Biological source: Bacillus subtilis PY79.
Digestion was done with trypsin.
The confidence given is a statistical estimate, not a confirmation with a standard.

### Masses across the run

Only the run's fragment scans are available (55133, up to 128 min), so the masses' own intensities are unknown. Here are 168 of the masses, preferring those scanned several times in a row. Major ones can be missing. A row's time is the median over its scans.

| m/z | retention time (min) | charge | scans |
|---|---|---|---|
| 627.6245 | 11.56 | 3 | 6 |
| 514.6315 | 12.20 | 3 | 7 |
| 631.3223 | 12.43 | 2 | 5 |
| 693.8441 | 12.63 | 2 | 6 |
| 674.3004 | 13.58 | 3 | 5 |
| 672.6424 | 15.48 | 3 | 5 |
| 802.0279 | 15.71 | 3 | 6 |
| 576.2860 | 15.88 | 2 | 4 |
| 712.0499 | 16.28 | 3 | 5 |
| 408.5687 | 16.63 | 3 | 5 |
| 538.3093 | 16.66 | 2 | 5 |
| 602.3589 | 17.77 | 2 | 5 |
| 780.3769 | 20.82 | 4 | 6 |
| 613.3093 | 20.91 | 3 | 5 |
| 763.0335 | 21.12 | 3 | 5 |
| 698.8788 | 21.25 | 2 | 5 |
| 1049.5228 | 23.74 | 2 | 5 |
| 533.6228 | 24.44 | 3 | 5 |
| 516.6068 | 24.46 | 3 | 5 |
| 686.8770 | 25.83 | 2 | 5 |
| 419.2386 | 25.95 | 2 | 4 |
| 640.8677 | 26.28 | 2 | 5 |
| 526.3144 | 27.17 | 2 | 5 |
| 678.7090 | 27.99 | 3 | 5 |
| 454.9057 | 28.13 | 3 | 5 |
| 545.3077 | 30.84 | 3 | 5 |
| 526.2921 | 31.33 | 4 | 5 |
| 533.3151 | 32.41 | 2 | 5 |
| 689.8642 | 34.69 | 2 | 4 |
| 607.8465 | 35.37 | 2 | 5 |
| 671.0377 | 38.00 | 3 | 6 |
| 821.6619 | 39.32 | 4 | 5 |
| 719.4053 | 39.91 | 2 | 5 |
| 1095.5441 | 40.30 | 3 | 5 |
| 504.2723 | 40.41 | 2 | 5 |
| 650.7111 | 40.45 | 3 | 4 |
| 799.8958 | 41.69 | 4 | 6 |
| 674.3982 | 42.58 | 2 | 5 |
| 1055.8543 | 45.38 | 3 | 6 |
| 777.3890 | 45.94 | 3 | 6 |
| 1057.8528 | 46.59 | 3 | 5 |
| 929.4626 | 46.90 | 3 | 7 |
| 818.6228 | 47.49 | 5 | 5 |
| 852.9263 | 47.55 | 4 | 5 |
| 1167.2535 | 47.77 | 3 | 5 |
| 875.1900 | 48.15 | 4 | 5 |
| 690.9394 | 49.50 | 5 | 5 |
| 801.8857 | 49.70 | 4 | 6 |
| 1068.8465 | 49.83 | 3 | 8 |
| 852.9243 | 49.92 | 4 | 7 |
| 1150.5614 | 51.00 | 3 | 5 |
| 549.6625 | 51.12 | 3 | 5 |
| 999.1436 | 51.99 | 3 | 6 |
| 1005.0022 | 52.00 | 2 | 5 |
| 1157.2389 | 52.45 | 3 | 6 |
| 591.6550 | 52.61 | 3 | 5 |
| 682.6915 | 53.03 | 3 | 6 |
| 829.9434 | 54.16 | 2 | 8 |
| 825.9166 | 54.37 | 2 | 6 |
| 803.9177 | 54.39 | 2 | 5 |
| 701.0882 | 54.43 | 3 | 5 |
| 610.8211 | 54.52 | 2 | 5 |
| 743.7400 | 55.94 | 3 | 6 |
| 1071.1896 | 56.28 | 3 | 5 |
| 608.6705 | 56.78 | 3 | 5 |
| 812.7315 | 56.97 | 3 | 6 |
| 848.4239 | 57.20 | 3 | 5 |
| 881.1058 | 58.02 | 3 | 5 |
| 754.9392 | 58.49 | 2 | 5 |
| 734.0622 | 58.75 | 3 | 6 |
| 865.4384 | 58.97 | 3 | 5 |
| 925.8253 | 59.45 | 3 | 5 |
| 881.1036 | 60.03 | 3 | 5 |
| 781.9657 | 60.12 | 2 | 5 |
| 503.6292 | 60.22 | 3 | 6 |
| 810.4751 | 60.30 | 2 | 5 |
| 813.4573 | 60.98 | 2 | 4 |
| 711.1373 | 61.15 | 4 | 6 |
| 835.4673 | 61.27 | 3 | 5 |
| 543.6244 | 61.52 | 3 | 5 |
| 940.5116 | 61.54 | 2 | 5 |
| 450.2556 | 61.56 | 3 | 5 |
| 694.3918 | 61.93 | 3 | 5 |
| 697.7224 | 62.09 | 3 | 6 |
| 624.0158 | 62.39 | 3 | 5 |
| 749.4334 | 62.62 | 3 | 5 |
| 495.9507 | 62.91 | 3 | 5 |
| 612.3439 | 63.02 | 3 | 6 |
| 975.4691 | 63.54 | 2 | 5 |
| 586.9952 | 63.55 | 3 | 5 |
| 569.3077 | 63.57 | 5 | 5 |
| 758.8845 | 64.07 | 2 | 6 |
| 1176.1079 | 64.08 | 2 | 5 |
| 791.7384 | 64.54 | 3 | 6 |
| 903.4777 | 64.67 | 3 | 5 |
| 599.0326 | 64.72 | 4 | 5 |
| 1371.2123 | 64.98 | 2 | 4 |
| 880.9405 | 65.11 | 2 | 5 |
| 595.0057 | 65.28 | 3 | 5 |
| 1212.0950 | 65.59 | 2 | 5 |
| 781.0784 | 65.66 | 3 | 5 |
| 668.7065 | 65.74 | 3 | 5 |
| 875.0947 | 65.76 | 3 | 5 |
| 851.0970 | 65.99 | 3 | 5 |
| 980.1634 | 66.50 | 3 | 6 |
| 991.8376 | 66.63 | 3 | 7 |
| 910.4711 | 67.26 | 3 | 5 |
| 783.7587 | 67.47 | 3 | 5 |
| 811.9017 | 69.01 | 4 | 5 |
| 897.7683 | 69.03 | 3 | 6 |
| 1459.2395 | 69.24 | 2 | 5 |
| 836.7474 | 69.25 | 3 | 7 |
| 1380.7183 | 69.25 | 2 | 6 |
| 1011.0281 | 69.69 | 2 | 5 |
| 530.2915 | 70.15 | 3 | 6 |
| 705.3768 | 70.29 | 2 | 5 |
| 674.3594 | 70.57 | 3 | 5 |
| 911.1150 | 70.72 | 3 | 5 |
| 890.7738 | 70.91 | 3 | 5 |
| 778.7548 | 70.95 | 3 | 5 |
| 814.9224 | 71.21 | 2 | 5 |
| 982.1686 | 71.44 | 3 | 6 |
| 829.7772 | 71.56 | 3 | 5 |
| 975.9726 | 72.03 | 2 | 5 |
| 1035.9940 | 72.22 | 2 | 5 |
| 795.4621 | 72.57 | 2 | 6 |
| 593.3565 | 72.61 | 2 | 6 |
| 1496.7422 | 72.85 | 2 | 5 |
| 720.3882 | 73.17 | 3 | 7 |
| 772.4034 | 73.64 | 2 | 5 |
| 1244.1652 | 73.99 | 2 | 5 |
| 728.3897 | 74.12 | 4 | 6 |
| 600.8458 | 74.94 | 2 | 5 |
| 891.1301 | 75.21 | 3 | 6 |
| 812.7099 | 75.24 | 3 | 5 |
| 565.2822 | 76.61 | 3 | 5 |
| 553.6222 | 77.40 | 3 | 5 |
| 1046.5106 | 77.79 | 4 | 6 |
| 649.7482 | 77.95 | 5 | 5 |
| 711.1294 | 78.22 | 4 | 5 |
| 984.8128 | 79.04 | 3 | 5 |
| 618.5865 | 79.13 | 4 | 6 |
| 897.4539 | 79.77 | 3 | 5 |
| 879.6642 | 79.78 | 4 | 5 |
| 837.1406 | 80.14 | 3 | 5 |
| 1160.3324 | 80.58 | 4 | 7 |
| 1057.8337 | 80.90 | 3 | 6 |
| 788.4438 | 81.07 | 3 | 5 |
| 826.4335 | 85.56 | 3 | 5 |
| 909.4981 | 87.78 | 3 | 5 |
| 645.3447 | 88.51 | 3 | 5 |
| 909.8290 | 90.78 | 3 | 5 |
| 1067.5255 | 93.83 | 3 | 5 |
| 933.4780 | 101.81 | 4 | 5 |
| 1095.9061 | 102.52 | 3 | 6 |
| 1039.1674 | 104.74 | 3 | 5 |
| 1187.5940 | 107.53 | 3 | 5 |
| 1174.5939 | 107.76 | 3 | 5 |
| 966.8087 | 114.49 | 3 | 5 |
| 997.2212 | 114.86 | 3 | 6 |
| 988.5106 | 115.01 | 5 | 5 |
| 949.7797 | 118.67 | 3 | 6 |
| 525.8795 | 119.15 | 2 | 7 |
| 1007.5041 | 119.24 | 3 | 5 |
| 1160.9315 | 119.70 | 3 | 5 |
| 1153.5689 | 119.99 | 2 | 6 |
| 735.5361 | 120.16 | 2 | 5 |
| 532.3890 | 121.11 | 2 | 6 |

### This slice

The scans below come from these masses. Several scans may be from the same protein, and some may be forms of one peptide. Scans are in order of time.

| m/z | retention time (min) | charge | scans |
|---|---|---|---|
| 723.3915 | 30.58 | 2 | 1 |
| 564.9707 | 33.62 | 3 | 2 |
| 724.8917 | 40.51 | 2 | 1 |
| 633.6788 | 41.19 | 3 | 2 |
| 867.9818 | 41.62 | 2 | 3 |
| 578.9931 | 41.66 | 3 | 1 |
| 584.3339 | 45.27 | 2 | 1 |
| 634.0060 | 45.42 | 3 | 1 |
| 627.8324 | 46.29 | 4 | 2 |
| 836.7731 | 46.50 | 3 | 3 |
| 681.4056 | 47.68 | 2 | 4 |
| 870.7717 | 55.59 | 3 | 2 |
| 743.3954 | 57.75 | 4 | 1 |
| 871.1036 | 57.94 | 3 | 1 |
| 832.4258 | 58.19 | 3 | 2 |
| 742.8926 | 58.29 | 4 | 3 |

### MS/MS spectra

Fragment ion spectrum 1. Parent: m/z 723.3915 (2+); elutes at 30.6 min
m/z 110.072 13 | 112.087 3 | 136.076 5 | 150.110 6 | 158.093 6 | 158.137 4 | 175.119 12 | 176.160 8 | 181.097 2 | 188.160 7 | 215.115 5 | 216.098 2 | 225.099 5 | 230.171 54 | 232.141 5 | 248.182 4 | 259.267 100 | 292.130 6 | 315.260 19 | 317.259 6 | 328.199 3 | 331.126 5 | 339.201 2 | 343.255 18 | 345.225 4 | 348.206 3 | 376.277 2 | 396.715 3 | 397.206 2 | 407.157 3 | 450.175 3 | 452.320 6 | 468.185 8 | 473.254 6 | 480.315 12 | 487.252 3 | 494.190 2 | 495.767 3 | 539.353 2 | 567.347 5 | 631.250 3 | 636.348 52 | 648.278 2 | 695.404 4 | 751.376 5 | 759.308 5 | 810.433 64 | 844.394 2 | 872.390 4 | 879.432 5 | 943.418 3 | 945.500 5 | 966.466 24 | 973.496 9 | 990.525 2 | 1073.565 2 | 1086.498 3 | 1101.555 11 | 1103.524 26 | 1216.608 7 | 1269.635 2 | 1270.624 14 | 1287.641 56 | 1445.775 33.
Candidate peptides: {"[TMT6plex]-LHSQDYQIGR": 0.99}
Source protein: Oligopeptide-binding protein OppA (oppA, P24141)
Peak identities:
- 110.072: imm(H)
- 112.087: imm(R-NH3)
- 136.076: imm(Y)
- 158.093: y1-NH3
- 175.119: y1
- 215.115: y2-NH3
- 216.098: int. SQ
- 225.099: int. HS
- 230.171: cleaved tag
- 232.141: y2
- 292.130: int. YQ
- 315.260: a1
- 328.199: y3-NH3
- 331.126: int. SQD
- 343.255: b1
- 345.225: y3
- 396.715: b5-H2O++
- 397.206: b5-NH3++
- 407.157: int. QDY
- 452.320: a2
- 468.185: int. HSQD
- 480.315: b2
- 487.252: b6++
- 494.190: int. SQDY
- 539.353: a3
- 567.347: b3
- 636.348: y5
- 695.404: b4
- 751.376: y6
- 810.433: b5
- 879.432: y7
- 945.500: a6
- 966.466: y8
- 973.496: b6
- 1073.565: a7
- 1086.498: y9-NH3
- 1101.555: b7
- 1103.524: y9
- 1445.775: prec

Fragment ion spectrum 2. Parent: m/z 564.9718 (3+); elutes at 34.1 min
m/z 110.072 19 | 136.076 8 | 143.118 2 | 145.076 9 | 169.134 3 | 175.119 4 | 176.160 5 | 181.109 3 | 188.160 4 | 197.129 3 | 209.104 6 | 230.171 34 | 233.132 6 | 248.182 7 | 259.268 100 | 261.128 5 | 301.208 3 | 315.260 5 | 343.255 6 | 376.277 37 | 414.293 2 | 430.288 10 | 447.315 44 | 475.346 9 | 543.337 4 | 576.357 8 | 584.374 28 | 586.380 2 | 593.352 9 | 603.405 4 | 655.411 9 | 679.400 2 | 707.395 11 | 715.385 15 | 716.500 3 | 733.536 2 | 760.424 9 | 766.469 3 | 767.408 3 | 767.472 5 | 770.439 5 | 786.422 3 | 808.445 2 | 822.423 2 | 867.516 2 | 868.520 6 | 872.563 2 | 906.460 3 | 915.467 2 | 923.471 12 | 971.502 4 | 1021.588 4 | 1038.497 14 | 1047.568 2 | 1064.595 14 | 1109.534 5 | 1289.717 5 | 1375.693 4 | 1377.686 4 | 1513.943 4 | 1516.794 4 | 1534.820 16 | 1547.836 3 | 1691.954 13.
Candidate peptides: {"[TMT6plex]-LSYNTDDAHAK[TMT6plex]": 0.99}
Source protein: Oligopeptide-binding protein OppA (oppA, P24141)
Peak identities:
- 110.072: imm(H)
- 136.076: imm(Y)
- 230.171: cleaved tag
- 315.260: a1
- 343.255: b1
- 376.277: y1
- 430.288: b2
- 447.315: y2
- 584.374: y3
- 593.352: b3
- 655.411: y4
- 679.400: a4
- 707.395: b4
- 770.439: y5
- 808.445: b5
- 923.471: b6
- 1038.497: b7
- 1109.534: b8

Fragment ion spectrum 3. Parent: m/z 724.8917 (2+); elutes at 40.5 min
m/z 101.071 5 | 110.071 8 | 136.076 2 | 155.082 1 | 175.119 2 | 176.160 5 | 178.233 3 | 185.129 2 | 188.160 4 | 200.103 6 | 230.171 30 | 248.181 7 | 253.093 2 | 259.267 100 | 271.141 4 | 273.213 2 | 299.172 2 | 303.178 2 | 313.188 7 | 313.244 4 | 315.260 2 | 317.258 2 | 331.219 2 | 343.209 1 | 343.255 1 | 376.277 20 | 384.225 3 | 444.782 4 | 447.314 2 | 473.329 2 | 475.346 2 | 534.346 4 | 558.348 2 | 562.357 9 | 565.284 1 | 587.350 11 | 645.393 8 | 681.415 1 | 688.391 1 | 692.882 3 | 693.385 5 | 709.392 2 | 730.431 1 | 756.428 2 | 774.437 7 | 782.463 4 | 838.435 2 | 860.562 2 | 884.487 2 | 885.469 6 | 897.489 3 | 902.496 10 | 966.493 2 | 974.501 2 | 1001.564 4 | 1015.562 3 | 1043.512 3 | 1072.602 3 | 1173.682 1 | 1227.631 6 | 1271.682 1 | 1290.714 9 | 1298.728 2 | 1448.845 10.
Candidate peptides: {"IAQAVQEM[Oxidation]WK[TMT6plex]": 0.70, "LAQAVQEM[Oxidation]WK[TMT6plex]": 0.20}
Leucine and isoleucine cannot be told apart here.
Source protein: Oligopeptide-binding protein OppA (oppA, P24141)
Peak identities, taking the likeliest candidate:
- 101.071: imm(Q)
- 185.129: b2
- 230.171: cleaved tag
- 313.188: b3
- 376.277: y1
- 384.225: b4
- 562.357: y2
- 645.393: y3-CH4SO
- 709.392: y3
- 774.437: y4-CH4SO
- 838.435: y4
- 902.496: y5-CH4SO
- 966.493: y5
- 1001.564: y6-CH4SO
- 1072.602: y7-CH4SO

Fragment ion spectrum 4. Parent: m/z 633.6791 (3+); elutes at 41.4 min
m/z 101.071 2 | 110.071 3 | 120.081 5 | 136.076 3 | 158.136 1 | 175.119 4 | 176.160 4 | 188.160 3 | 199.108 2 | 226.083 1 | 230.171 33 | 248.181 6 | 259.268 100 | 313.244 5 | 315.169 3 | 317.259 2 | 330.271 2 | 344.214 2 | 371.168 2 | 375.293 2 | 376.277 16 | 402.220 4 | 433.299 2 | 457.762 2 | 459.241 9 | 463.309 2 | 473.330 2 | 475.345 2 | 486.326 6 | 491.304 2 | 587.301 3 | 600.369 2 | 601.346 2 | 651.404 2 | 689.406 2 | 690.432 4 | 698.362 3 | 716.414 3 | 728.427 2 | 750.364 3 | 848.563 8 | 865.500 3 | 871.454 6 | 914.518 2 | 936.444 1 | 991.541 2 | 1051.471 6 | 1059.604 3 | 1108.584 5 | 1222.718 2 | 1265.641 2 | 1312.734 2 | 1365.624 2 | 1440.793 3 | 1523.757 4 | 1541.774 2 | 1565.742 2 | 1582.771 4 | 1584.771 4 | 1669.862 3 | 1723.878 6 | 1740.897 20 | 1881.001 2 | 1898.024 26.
Candidate peptides: {"[TMT6plex]-NDQYWDK[TMT6plex]DK[TMT6plex]": 0.99}
Source protein: Oligopeptide-binding protein OppA (oppA, P24141)
Peak identities:
- 101.071: imm(Q)
- 136.076: imm(Y)
- 230.171: cleaved tag
- 344.214: b1
- 376.277: y1
- 459.241: b2
- 491.304: y2
- 587.301: b3
- 750.364: b4
- 848.563: y3
- 936.444: b5
- 1051.471: b6
- 1312.734: y6
- 1440.793: y7
- 1523.757: b8

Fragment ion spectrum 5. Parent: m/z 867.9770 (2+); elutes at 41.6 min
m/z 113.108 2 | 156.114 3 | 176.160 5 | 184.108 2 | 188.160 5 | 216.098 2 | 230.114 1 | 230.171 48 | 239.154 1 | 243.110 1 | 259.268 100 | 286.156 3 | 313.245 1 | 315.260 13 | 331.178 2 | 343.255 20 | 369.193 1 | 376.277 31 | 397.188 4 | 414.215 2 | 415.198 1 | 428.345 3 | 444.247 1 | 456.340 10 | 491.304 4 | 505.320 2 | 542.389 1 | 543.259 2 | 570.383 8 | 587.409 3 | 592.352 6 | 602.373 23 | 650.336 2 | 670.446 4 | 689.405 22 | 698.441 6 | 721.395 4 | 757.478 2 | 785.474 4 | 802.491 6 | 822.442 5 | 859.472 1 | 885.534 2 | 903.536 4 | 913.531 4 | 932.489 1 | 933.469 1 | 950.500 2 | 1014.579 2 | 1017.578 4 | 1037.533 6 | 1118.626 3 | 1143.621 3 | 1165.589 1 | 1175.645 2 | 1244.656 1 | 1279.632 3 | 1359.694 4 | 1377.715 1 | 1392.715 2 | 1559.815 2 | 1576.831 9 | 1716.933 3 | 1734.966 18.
Candidate peptides: {"[TMT6plex]-LLNQSQTETDK[TMT6plex]": 0.90}
Source protein: Oligopeptide-binding protein OppA (oppA, P24141)
Peak identities:
- 230.171: cleaved tag
- 315.260: a1
- 343.255: b1
- 376.277: y1
- 428.345: a2
- 456.340: b2
- 491.304: y2
- 542.389: a3
- 570.383: b3
- 592.352: y3
- 670.446: a4
- 698.441: b4
- 721.395: y4
- 757.478: a5
- 785.474: b5
- 822.442: y5
- 859.472: prec-NH3++
- 885.534: a6
- 913.531: b6
- 932.489: y6-H2O
- 933.469: y6-NH3
- 950.500: y6
- 1014.579: b7
- 1037.533: y7
- 1143.621: b8
- 1165.589: y8
- 1279.632: y9
- 1359.694: b10
- 1392.715: y10
- 1734.966: prec

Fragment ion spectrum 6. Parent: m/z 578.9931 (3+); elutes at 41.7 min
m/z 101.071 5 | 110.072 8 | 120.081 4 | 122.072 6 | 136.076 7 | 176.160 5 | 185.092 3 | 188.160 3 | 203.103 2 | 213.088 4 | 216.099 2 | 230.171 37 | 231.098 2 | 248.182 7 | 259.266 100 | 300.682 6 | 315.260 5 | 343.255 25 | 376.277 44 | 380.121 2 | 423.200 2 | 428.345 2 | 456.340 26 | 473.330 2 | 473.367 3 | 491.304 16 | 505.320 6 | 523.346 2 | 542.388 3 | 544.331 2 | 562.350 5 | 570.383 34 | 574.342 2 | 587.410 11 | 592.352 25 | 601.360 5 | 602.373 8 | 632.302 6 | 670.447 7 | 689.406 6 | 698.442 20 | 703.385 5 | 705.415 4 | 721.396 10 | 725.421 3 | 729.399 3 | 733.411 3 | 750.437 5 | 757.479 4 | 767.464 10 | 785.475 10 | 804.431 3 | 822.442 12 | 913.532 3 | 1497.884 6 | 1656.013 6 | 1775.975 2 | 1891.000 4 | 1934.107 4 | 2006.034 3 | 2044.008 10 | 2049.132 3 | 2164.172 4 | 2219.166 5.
The same neutral mass as scan 5, at another charge and at about the same time. Recurring here: scan 5's b4, b5, b6, y1, y2, y3, y4 and y5.
Candidate peptides: {"[TMT6plex]-LLNQSQTETDK[TMT6plex]": 0.99}
Source protein: Oligopeptide-binding protein OppA (oppA, P24141)
Peak identities:
- 101.071: imm(Q)
- 203.103: int. TE-CO
- 213.088: int. TE-H2O
- 216.099: int. QS
- 230.171: cleaved tag
- 231.098: int. TE
- 315.260: a1
- 343.255: b1
- 376.277: y1
- 428.345: a2
- 456.340: b2
- 491.304: y2
- 542.388: a3
- 570.383: b3
- 574.342: y3-H2O
- 592.352: y3
- 670.447: a4
- 698.442: b4
- 703.385: y4-H2O
- 721.396: y4
- 757.479: a5
- 767.464: b5-H2O
- 785.475: b5
- 804.431: y5-H2O
- 822.442: y5
- 913.532: b6

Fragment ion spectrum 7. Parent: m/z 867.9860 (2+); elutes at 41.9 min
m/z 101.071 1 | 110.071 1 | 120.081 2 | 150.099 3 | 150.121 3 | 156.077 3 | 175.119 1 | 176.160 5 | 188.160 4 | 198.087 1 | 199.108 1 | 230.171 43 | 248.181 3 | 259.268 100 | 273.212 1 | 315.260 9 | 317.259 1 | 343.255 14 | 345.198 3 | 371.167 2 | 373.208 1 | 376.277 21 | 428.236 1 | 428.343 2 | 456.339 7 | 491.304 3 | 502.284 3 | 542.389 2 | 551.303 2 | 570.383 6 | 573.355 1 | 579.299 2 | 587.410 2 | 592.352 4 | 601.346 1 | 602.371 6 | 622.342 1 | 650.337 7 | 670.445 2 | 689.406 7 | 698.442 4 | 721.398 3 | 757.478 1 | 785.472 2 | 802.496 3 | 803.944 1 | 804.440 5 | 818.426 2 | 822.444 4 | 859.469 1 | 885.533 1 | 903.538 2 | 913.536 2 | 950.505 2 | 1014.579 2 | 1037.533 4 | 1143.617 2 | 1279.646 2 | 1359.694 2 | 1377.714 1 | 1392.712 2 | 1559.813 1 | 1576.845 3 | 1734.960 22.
The same neutral mass as scan 6, at another charge and at about the same time. Recurring here: scan 6's b4, b5, b6, y1, y2, y3, y4 and y5.
Candidate peptides: {"[TMT6plex]-LLNQSQTETDK[TMT6plex]": 0.99}
Source protein: Oligopeptide-binding protein OppA (oppA, P24141)
Peak identities:
- 101.071: imm(Q)
- 230.171: cleaved tag
- 315.260: a1
- 343.255: b1
- 376.277: y1
- 428.343: a2
- 456.339: b2
- 491.304: y2
- 542.389: a3
- 570.383: b3
- 592.352: y3
- 670.445: a4
- 698.442: b4
- 721.398: y4
- 757.478: a5
- 785.472: b5
- 804.440: y5-H2O
- 822.444: y5
- 859.469: prec-NH3++
- 885.533: a6
- 913.536: b6
- 950.505: y6
- 1014.579: b7
- 1037.533: y7
- 1143.617: b8
- 1279.646: y9
- 1359.694: b10
- 1392.712: y10
- 1734.960: prec

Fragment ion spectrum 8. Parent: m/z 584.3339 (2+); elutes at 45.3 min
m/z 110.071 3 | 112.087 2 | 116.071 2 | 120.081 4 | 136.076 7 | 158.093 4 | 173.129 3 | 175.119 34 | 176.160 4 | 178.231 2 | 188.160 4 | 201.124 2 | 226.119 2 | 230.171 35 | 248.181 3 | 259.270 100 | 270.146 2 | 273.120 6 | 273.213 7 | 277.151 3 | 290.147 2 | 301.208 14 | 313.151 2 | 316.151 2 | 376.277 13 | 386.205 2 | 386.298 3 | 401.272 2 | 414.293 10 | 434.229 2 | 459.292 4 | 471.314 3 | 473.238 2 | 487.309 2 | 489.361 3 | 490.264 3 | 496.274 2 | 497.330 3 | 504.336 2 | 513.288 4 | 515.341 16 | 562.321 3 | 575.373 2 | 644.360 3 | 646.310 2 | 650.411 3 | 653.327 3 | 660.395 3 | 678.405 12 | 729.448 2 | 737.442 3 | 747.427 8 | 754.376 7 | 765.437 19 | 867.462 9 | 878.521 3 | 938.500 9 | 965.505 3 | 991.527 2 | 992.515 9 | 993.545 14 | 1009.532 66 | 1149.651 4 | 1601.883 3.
Candidate peptides: {"[TMT6plex]-ALTYSLDR": 0.99}
Source protein: Oligopeptide-binding protein OppA (oppA, P24141)
Peak identities:
- 112.087: imm(R-NH3)
- 136.076: imm(Y)
- 158.093: y1-NH3
- 175.119: y1
- 230.171: cleaved tag
- 273.120: y2-NH3
- 273.213: a1
- 290.147: y2
- 301.208: b1
- 316.151: int. SLD
- 386.205: y3-NH3
- 386.298: a2
- 414.293: b2
- 434.229: y7++
- 473.238: y4-NH3
- 490.264: y4
- 497.330: b3-H2O
- 515.341: b3
- 650.411: a4
- 653.327: y5
- 660.395: b4-H2O
- 678.405: b4
- 737.442: a5
- 747.427: b5-H2O
- 754.376: y6
- 765.437: b5
- 867.462: y7
- 878.521: b6
- 993.545: b7

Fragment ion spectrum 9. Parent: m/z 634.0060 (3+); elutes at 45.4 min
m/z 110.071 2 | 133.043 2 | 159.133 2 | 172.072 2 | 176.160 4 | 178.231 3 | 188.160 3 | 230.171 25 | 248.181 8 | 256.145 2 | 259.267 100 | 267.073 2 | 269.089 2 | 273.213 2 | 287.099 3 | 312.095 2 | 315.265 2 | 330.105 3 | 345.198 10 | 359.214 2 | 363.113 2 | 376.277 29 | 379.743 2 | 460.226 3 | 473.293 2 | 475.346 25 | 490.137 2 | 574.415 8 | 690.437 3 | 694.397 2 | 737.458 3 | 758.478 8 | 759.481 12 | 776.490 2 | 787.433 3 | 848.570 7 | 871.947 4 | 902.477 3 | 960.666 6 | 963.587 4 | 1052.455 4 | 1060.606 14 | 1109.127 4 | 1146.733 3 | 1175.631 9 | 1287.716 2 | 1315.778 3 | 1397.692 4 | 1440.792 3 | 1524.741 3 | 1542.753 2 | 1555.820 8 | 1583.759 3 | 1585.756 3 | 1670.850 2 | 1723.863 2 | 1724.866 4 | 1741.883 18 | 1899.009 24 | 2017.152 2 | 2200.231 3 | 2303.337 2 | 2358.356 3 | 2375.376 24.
Against scan 4, the neutral mass is about 0.98 Da heavier. Recurring here: scan 4's y1, y3 and y7. Moved by the same mass: that scan's b1 to 345.198, b2 to 460.226, b6 to 1052.455, b8 to 1524.741.
Candidate peptides: {"[TMT6plex]-N[Deamidated]DQYWDK[TMT6plex]DK[TMT6plex]": 0.98}
Source protein: Oligopeptide-binding protein OppA (oppA, P24141)
Peak identities:
- 230.171: cleaved tag
- 345.198: b1
- 376.277: y1
- 460.226: b2
- 473.293: y2-H2O
- 848.570: y3
- 963.587: y4
- 1052.455: b6
- 1440.792: y7
- 1524.741: b8
- 1555.820: y8

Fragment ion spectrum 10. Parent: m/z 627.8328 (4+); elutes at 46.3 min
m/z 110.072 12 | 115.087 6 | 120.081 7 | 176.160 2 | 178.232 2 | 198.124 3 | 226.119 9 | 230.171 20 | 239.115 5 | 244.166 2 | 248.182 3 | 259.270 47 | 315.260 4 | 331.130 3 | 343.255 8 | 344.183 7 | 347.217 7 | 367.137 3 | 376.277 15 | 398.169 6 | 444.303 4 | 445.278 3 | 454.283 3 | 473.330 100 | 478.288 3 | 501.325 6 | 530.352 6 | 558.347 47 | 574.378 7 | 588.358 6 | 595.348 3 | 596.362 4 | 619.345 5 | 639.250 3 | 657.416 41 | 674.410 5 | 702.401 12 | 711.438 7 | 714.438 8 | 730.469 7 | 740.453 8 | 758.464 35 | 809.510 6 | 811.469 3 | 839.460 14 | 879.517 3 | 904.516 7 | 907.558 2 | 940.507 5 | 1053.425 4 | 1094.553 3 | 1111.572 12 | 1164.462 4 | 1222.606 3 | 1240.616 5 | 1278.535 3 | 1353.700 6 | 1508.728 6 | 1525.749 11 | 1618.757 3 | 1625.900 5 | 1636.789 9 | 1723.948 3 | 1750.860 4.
Candidate peptides: {"[TMT6plex]-LTGGVTPQGDLEGNTHNDPK[TMT6plex]": 0.99}
Source protein: Small, acid-soluble spore protein L (sspL, Q7WY66)
Peak identities:
- 110.072: imm(H)
- 198.124: int. PQ-CO
- 226.119: int. PQ
- 230.171: cleaved tag
- 239.115: int. TH
- 315.260: a1
- 343.255: b1
- 367.137: int. HND
- 376.277: y1
- 398.169: int. PQGD
- 444.303: b2
- 473.330: y2
- 501.325: b3
- 530.352: a4
- 558.347: b4
- 588.358: y3
- 657.416: b5
- 702.401: y4
- 730.469: a6
- 740.453: b6-H2O
- 758.464: b6
- 839.460: y5
- 940.507: y6
- 1094.553: y8-NH3
- 1111.572: y8
- 1222.606: y9-H2O
- 1240.616: y9
- 1353.700: y10
- 1508.728: y12-NH3
- 1525.749: y12
- 1636.789: y13-NH3
- 1750.860: y14

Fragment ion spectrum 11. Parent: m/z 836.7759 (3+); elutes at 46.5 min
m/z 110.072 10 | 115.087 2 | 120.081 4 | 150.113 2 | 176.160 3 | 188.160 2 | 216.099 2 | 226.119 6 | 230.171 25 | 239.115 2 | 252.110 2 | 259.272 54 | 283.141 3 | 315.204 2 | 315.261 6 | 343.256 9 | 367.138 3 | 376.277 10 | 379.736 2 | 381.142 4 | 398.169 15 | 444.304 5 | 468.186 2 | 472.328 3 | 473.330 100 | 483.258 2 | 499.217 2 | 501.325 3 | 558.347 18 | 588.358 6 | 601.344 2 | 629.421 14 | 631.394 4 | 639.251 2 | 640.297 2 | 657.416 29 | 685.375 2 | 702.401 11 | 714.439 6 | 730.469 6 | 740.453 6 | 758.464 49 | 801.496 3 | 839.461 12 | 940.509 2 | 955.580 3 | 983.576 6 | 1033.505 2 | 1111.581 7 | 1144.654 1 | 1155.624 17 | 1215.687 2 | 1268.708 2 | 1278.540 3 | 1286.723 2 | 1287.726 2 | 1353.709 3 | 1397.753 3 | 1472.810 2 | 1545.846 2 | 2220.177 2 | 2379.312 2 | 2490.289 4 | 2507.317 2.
Same neutral mass as scan 10, in a different charge state and at about the same time. Shared peaks include that scan's y1, y2, y3, y4, y5, y6, y8 and y10.
Candidate peptides: {"[TMT6plex]-LTGGVTPQGDLEGNTHNDPK[TMT6plex]": 0.99}
Source protein: Small, acid-soluble spore protein L (sspL, Q7WY66)
Peak identities:
- 110.072: imm(H)
- 216.099: int. NT
- 226.119: int. PQ
- 230.171: cleaved tag
- 239.115: int. TH
- 252.110: int. HN
- 283.141: int. PQG
- 315.261: a1
- 343.256: b1
- 367.138: int. HND
- 376.277: y1
- 398.169: int. PQGD
- 444.304: b2
- 468.186: int. THND
- 473.330: y2
- 501.325: b3
- 558.347: b4
- 588.358: y3
- 629.421: a5
- 640.297: int. PQGDLE
- 657.416: b5
- 685.375: y4-NH3
- 702.401: y4
- 730.469: a6
- 740.453: b6-H2O
- 758.464: b6
- 839.461: y5
- 940.509: y6
- 955.580: a8
- 983.576: b8
- 1111.581: y8
- 1155.624: b10
- 1268.708: b11
- 1353.709: y10
- 1397.753: b12

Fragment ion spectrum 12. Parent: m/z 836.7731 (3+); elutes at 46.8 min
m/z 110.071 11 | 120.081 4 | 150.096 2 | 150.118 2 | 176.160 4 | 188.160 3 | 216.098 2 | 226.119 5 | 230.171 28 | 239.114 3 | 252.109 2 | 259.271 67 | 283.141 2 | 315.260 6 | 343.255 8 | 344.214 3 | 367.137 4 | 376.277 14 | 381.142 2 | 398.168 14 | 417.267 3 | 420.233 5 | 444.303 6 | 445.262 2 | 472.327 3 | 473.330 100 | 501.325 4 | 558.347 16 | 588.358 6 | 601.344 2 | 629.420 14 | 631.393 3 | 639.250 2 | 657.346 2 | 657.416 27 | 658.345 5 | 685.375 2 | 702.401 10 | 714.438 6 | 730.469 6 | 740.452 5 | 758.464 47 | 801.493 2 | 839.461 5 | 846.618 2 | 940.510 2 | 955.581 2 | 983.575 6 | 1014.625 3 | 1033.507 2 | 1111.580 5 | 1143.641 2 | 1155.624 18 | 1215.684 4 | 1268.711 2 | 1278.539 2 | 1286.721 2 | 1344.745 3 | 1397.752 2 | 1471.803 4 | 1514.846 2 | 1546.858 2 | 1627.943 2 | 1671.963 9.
Same neutral mass as scan 10, in a different charge state. Shared peaks include that scan's b6, y1, y2, y3, y4, y5, y6 and y8.
Candidate peptides: {"[TMT6plex]-LTGGVTPQGDLEGNTHNDPK[TMT6plex]": 0.99}
Source protein: Small, acid-soluble spore protein L (sspL, Q7WY66)
Peak identities:
- 110.071: imm(H)
- 216.098: int. NT
- 226.119: int. PQ
- 230.171: cleaved tag
- 239.114: int. TH
- 252.109: int. HN
- 283.141: int. PQG
- 315.260: a1
- 343.255: b1
- 367.137: int. HND
- 376.277: y1
- 398.168: int. PQGD
- 420.233: y5++
- 444.303: b2
- 473.330: y2
- 501.325: b3
- 558.347: b4
- 588.358: y3
- 629.420: a5
- 657.416: b5
- 685.375: y4-NH3
- 702.401: y4
- 730.469: a6
- 740.452: b6-H2O
- 758.464: b6
- 839.461: y5
- 940.510: y6
- 955.581: a8
- 983.575: b8
- 1111.580: y8
- 1155.624: b10
- 1268.711: b11
- 1397.752: b12

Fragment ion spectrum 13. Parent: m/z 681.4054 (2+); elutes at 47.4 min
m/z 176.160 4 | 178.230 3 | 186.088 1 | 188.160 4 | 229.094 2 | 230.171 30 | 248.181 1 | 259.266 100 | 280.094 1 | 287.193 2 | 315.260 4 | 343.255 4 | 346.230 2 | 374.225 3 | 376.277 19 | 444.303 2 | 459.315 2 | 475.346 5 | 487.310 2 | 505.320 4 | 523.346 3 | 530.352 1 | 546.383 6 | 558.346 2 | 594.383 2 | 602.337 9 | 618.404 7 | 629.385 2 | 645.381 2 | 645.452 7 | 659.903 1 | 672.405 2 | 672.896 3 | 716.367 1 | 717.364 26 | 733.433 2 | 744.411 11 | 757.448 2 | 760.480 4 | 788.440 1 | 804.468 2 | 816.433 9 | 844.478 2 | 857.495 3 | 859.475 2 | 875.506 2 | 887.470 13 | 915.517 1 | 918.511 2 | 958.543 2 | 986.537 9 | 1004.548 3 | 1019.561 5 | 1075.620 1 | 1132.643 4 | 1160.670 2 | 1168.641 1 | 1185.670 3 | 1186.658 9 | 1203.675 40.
Candidate peptides: {"[TMT6plex]-GSLDDVAVK[TMT6plex]": 0.99}
Source protein: Oligopeptide-binding protein OppA (oppA, P24141)
Peak identities:
- 230.171: cleaved tag
- 287.193: b1
- 346.230: a2
- 374.225: b2
- 376.277: y1
- 459.315: a3
- 475.346: y2
- 487.310: b3
- 546.383: y3
- 602.337: b4
- 645.452: y4
- 672.405: prec-H2O++
- 672.896: prec-NH3++
- 717.364: b5
- 760.480: y5
- 788.440: a6
- 816.433: b6
- 857.495: y6-H2O
- 859.475: a7
- 875.506: y6
- 887.470: b7
- 958.543: a8
- 986.537: b8
- 1075.620: y8
Likely co-fragmented peptide: [TMT6plex]-LTNADLEK[TMT6plex], charge 2, m/z 681.40; its peaks: b2 444.303, y2 505.320, b3 558.346, y3 618.404, b4 629.385, y4 733.433, b5 744.411, y5 804.468, y6 918.511, y7 1019.561

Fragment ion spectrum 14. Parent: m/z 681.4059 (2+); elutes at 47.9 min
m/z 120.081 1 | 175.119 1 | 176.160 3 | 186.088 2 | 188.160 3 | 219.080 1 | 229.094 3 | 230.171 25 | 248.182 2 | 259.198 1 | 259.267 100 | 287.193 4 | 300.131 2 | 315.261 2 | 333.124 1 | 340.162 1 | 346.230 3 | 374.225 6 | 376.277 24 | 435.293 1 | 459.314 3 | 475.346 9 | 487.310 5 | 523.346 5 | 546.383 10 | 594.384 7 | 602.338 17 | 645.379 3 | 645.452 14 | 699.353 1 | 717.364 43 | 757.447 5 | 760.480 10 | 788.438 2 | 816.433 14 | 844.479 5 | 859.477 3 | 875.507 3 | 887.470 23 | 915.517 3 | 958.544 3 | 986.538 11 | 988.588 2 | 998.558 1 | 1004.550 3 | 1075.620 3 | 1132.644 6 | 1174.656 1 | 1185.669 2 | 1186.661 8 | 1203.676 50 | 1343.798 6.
The same precursor as scan 13. Recurring here: scan 13's b8, y1, y2, y3, y4, y5, y6 and y8.
Candidate peptides: {"[TMT6plex]-GSLDDVAVK[TMT6plex]": 0.99}
Source protein: Oligopeptide-binding protein OppA (oppA, P24141)
Peak identities:
- 230.171: cleaved tag
- 259.198: a1
- 287.193: b1
- 346.230: a2
- 374.225: b2
- 376.277: y1
- 459.314: a3
- 475.346: y2
- 487.310: b3
- 546.383: y3
- 602.338: b4
- 645.452: y4
- 699.353: b5-H2O
- 717.364: b5
- 760.480: y5
- 788.438: a6
- 816.433: b6
- 859.477: a7
- 875.507: y6
- 887.470: b7
- 958.544: a8
- 986.538: b8
- 988.588: y7
- 1075.620: y8

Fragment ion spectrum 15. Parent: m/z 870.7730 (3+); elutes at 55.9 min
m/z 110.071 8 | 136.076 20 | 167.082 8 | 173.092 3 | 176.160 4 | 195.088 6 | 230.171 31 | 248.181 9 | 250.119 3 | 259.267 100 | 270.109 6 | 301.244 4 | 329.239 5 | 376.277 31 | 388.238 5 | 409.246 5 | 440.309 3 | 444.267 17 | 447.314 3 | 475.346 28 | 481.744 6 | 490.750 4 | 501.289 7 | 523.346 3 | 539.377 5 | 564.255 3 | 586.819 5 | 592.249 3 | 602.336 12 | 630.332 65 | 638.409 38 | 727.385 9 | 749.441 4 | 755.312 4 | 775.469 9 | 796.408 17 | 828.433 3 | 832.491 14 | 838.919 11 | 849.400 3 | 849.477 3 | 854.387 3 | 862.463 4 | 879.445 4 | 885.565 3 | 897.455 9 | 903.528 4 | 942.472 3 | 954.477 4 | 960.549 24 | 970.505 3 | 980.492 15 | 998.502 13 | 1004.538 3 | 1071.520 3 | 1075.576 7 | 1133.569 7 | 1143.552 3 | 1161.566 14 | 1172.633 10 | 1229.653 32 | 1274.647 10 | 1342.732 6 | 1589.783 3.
Candidate peptides: {"[TMT6plex]-DK[TMT6plex]DGGNNDTGWENPEFK[TMT6plex]": 0.90}
Source protein: Oligopeptide-binding protein OppA (oppA, P24141) (or a close relative)
Peak identities:
- 230.171: cleaved tag
- 376.277: y1
- 409.246: b3++
- 523.346: y2
- 749.441: y4
- 1133.569: y16++
- 1274.647: b8

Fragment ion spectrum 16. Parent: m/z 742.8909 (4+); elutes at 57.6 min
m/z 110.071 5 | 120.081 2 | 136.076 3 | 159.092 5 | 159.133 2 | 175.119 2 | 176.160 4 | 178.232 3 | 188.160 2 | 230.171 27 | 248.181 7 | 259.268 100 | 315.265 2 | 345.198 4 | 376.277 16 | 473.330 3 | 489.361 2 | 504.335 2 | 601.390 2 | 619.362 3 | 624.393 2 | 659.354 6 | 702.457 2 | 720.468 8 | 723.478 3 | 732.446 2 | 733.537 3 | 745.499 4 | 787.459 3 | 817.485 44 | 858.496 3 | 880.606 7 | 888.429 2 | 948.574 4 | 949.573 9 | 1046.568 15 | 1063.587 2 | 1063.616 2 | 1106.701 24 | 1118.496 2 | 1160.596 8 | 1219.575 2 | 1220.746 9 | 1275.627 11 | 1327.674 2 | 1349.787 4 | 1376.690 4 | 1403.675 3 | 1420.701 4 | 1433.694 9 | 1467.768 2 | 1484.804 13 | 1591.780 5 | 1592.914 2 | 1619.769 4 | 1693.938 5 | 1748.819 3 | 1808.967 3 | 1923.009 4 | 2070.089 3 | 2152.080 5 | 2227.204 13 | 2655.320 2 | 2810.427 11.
Candidate peptides: {"[TMT6plex]-DK[TMT6plex]N[Deamidated]GGN[Deamidated]NDTGWENPEFK[TMT6plex]K[TMT6plex]": 0.90, "[TMT6plex]-DK[TMT6plex]N[Deamidated]GGNN[Deamidated]DTGWENPEFK[TMT6plex]K[TMT6plex]": 0.05}
The fragments leave the site open.
Source protein: Oligopeptide-binding protein OppA (oppA, P24141)
Peak identities, taking the likeliest candidate:
- 120.081: imm(F)
- 159.092: imm(W)
- 230.171: cleaved tag
- 345.198: b1
- 376.277: y1
- 702.457: b2
- 733.537: y2
- 817.485: b3
- 880.606: y3
- 1106.701: y5
- 1160.596: b7
- 1220.746: y6
- 1275.627: b8
- 1349.787: y7
- 1433.694: b10
- 1591.780: a11
- 1619.769: b11
- 1693.938: y10
- 1748.819: b12
- 1808.967: y11
- 1923.009: y12
- 2152.080: y15

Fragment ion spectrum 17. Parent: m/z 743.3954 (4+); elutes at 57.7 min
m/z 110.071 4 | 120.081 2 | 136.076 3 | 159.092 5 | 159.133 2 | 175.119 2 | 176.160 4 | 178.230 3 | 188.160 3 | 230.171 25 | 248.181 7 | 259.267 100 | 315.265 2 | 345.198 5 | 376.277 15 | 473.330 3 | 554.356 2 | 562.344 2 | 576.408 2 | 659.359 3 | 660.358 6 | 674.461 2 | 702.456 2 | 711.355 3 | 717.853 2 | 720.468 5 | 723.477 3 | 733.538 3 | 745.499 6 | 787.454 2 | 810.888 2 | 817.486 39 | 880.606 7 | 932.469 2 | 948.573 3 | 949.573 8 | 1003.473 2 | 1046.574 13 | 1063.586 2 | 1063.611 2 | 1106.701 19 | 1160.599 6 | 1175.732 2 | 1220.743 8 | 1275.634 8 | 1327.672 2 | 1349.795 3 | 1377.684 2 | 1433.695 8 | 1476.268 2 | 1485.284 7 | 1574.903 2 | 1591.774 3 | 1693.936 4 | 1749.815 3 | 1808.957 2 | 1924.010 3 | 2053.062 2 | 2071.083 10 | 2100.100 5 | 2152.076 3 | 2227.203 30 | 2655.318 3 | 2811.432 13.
Candidate peptides: {"[TMT6plex]-DK[TMT6plex]DGGNN[Deamidated]DTGWENPEFK[TMT6plex]K[TMT6plex] via the M+2 peak": 0.65, "[TMT6plex]-DK[TMT6plex]DGGN[Deamidated]NDTGWENPEFK[TMT6plex]K[TMT6plex] via the M+2 peak": 0.25}
Source protein: Oligopeptide-binding protein OppA (oppA, P24141) (or a close relative)
Peak identities, taking the likeliest candidate:
- 120.081: imm(F)
- 159.092: imm(W)
- 230.171: cleaved tag
- 345.198: b1
- 376.277: y1
- 674.461: a2
- 702.456: b2
- 733.538: y2
- 817.486: b3
- 880.606: y3
- 1106.701: y5
- 1160.599: b7
- 1220.743: y6
- 1275.634: b8
- 1349.795: y7
- 1433.695: b10
- 1693.936: y10
- 1808.957: y11
- 2152.076: y15

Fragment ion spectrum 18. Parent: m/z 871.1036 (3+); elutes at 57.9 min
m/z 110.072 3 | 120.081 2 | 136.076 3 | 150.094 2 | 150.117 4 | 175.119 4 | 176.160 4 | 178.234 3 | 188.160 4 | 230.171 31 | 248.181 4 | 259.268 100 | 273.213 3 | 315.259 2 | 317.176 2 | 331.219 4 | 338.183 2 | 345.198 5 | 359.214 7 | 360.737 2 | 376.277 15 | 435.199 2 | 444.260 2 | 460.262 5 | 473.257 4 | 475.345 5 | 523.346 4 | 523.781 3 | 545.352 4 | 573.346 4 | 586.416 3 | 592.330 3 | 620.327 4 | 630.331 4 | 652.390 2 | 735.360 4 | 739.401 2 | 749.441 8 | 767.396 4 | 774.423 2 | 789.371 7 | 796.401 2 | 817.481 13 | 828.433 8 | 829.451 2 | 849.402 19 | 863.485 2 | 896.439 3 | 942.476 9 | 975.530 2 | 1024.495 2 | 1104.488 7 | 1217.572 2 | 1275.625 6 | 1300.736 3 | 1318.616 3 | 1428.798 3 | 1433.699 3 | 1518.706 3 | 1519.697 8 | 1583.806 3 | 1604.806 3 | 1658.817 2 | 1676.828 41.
Relative to scan 16, this peptide measures about 357.25 Da lighter. Shared peaks include that scan's b1, b3, b8, b10 and y1. Shifted by that mass: that scan's y5 to 749.441 (y4 here), y6 to 863.485 (y5 here).
Candidate peptides: {"[TMT6plex]-DK[TMT6plex]N[Deamidated]GGN[Deamidated]NDTGWENPEFK[TMT6plex]": 0.80, "[TMT6plex]-DK[TMT6plex]N[Deamidated]GGNN[Deamidated]DTGWENPEFK[TMT6plex]": 0.10}
The fragments leave the site open.
Source protein: Oligopeptide-binding protein OppA (oppA, P24141)
Peak identities, taking the likeliest candidate:
- 120.081: imm(F)
- 230.171: cleaved tag
- 345.198: b1
- 376.277: y1
- 523.346: y2
- 523.781: b6++
- 652.390: y3
- 749.441: y4
- 817.481: b3
- 863.485: y5
- 1275.625: b8
- 1433.699: b10

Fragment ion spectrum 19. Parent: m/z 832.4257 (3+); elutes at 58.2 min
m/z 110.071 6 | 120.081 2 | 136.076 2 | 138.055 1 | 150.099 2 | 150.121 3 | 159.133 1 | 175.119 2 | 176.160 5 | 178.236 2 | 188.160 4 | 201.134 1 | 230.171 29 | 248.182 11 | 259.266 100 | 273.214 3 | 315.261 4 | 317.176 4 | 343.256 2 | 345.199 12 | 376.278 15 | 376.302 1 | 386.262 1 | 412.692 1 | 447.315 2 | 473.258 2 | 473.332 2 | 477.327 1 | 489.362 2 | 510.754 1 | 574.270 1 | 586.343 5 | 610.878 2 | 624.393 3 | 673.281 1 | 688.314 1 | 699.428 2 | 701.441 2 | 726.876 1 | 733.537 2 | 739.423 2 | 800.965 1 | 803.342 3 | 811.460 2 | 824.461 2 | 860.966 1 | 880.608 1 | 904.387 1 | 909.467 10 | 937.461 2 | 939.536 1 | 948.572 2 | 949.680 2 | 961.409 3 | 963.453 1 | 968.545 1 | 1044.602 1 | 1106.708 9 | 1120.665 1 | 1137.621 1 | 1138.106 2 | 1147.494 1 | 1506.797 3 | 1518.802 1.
Candidate peptides: {"[TMT6plex]-DGGNNDTGWENPEFK[TMT6plex]K[TMT6plex]": 0.70}
Source protein: Oligopeptide-binding protein OppA (oppA, P24141) (or a close relative), if the peptide is right
Peak identities:
- 120.081: imm(F)
- 230.171: cleaved tag
- 345.199: b1
- 376.278: y1
- 610.878: y6++
- 733.537: y2
- 880.608: y3
- 1106.708: y5

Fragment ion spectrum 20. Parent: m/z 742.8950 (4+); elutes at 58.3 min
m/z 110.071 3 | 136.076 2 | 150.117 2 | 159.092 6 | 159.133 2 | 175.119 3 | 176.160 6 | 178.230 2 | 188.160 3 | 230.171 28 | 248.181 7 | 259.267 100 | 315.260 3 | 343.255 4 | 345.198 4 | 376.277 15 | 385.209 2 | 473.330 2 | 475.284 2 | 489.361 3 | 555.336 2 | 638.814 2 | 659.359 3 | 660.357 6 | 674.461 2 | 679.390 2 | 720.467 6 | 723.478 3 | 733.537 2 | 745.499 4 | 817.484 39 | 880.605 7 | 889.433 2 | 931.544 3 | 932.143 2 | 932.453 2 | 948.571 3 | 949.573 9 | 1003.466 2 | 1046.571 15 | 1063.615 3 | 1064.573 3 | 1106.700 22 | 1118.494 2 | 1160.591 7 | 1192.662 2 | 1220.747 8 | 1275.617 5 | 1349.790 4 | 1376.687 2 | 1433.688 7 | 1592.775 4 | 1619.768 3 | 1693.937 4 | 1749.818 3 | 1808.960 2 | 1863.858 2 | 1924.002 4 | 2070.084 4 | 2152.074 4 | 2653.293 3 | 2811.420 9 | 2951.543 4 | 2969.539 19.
The same precursor as scan 16. Recurring here: that scan's y2, y3, y5, y6, y7, y10, y11 and y15.
Candidate peptides: {"[TMT6plex]-DK[TMT6plex]N[Deamidated]GGN[Deamidated]NDTGWENPEFK[TMT6plex]K[TMT6plex]": 0.75, "[TMT6plex]-DK[TMT6plex]N[Deamidated]GGNN[Deamidated]DTGWENPEFK[TMT6plex]K[TMT6plex]": 0.25}
The fragments leave the site open.
Source protein: Oligopeptide-binding protein OppA (oppA, P24141)
Peak identities, taking the likeliest candidate:
- 159.092: imm(W)
- 230.171: cleaved tag
- 345.198: b1
- 376.277: y1
- 674.461: a2
- 733.537: y2
- 817.484: b3
- 880.605: y3
- 1106.700: y5
- 1160.591: b7
- 1220.747: y6
- 1275.617: b8
- 1349.790: y7
- 1376.687: b9
- 1433.688: b10
- 1619.768: b11
- 1693.937: y10
- 1808.960: y11
- 2152.074: y15

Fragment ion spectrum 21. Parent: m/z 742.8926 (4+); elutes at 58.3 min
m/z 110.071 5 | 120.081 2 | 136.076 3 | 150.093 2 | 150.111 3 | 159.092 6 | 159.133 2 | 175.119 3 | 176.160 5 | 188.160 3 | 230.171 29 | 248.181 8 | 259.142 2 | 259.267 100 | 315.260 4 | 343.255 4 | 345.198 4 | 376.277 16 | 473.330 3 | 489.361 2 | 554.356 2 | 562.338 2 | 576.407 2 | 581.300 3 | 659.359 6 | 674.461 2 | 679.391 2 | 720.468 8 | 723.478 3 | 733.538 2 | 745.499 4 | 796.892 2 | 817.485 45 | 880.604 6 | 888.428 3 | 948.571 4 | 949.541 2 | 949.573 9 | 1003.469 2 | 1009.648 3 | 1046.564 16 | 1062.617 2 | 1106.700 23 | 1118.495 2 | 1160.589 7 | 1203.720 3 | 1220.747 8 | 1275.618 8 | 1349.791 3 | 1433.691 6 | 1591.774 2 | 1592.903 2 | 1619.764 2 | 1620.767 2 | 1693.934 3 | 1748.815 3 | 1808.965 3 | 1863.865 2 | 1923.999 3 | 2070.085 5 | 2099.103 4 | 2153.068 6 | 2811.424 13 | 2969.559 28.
Same precursor as scan 16. Shared peaks include that scan's y1, y2, y3, y5, y6, y7, y10 and y11.
Candidate peptides: {"[TMT6plex]-DK[TMT6plex]N[Deamidated]GGN[Deamidated]NDTGWENPEFK[TMT6plex]K[TMT6plex]": 0.75, "[TMT6plex]-DK[TMT6plex]N[Deamidated]GGNN[Deamidated]DTGWENPEFK[TMT6plex]K[TMT6plex]": 0.20}
The fragments leave the site open.
Source protein: Oligopeptide-binding protein OppA (oppA, P24141)
Peak identities, taking the likeliest candidate:
- 120.081: imm(F)
- 159.092: imm(W)
- 230.171: cleaved tag
- 345.198: b1
- 376.277: y1
- 674.461: a2
- 733.538: y2
- 817.485: b3
- 880.604: y3
- 1009.648: y4
- 1046.564: b6
- 1106.700: y5
- 1160.589: b7
- 1203.720: y6-NH3
- 1220.747: y6
- 1275.618: b8
- 1349.791: y7
- 1433.691: b10
- 1591.774: a11
- 1592.903: y9
- 1619.764: b11
- 1620.767: b11 13C
- 1693.934: y10
- 1748.815: b12
- 1808.965: y11

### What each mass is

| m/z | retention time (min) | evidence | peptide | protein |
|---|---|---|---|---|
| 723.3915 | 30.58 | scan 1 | [TMT6plex]-LHSQDYQIGR | oppA |
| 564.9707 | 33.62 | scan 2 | [TMT6plex]-LSYNTDDAHAK[TMT6plex] | oppA |
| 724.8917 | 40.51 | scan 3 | IAQAVQEM[Oxidation]WK[TMT6plex] (I or L uncertain) | oppA |
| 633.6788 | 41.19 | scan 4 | [TMT6plex]-NDQYWDK[TMT6plex]DK[TMT6plex] | oppA |
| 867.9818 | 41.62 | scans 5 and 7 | [TMT6plex]-LLNQSQTETDK[TMT6plex] | oppA |
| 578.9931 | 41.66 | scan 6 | [TMT6plex]-LLNQSQTETDK[TMT6plex] | oppA |
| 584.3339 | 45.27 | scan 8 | [TMT6plex]-ALTYSLDR | oppA |
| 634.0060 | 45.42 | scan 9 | [TMT6plex]-N[Deamidated]DQYWDK[TMT6plex]DK[TMT6plex] | oppA |
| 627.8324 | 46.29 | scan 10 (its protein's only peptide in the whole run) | [TMT6plex]-LTGGVTPQGDLEGNTHNDPK[TMT6plex] | sspL (rests on one peptide) |
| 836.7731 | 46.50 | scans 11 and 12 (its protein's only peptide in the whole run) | [TMT6plex]-LTGGVTPQGDLEGNTHNDPK[TMT6plex] | sspL (rests on one peptide) |
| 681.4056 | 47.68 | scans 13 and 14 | [TMT6plex]-GSLDDVAVK[TMT6plex] | oppA |
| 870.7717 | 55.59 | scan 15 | [TMT6plex]-DK[TMT6plex]DGGNNDTGWENPEFK[TMT6plex] | oppA (or a close relative) |
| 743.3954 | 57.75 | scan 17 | [TMT6plex]-DK[TMT6plex]DGGNN[Deamidated]DTGWENPEFK[TMT6plex]K[TMT6plex] via the M+2 peak (uncertain) | oppA (or a close relative) |
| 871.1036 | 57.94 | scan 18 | [TMT6plex]-DK[TMT6plex]N[Deamidated]GGN[Deamidated]NDTGWENPEFK[TMT6plex] (site uncertain) | oppA |
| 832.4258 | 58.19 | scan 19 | [TMT6plex]-DGGNNDTGWENPEFK[TMT6plex]K[TMT6plex] (uncertain) | oppA (or a close relative), if the peptide is right |
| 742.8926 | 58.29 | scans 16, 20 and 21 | [TMT6plex]-DK[TMT6plex]N[Deamidated]GGN[Deamidated]NDTGWENPEFK[TMT6plex]K[TMT6plex] (site uncertain) | oppA |

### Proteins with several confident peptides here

- Scans 1, 2, 3, 4, 5, 6, 7, 8, 9, 13, 14, 15, 16, 17, 18, 20 and 21: 11 peptides of Oligopeptide-binding protein OppA (oppA, P24141). These scans cover residues 155-163, 234-242, 320-327, 393-413, 434-443 and 462-490 of its 545 residues. 2 of the peptides could also come from a close relative. Scan 19 may belong here too.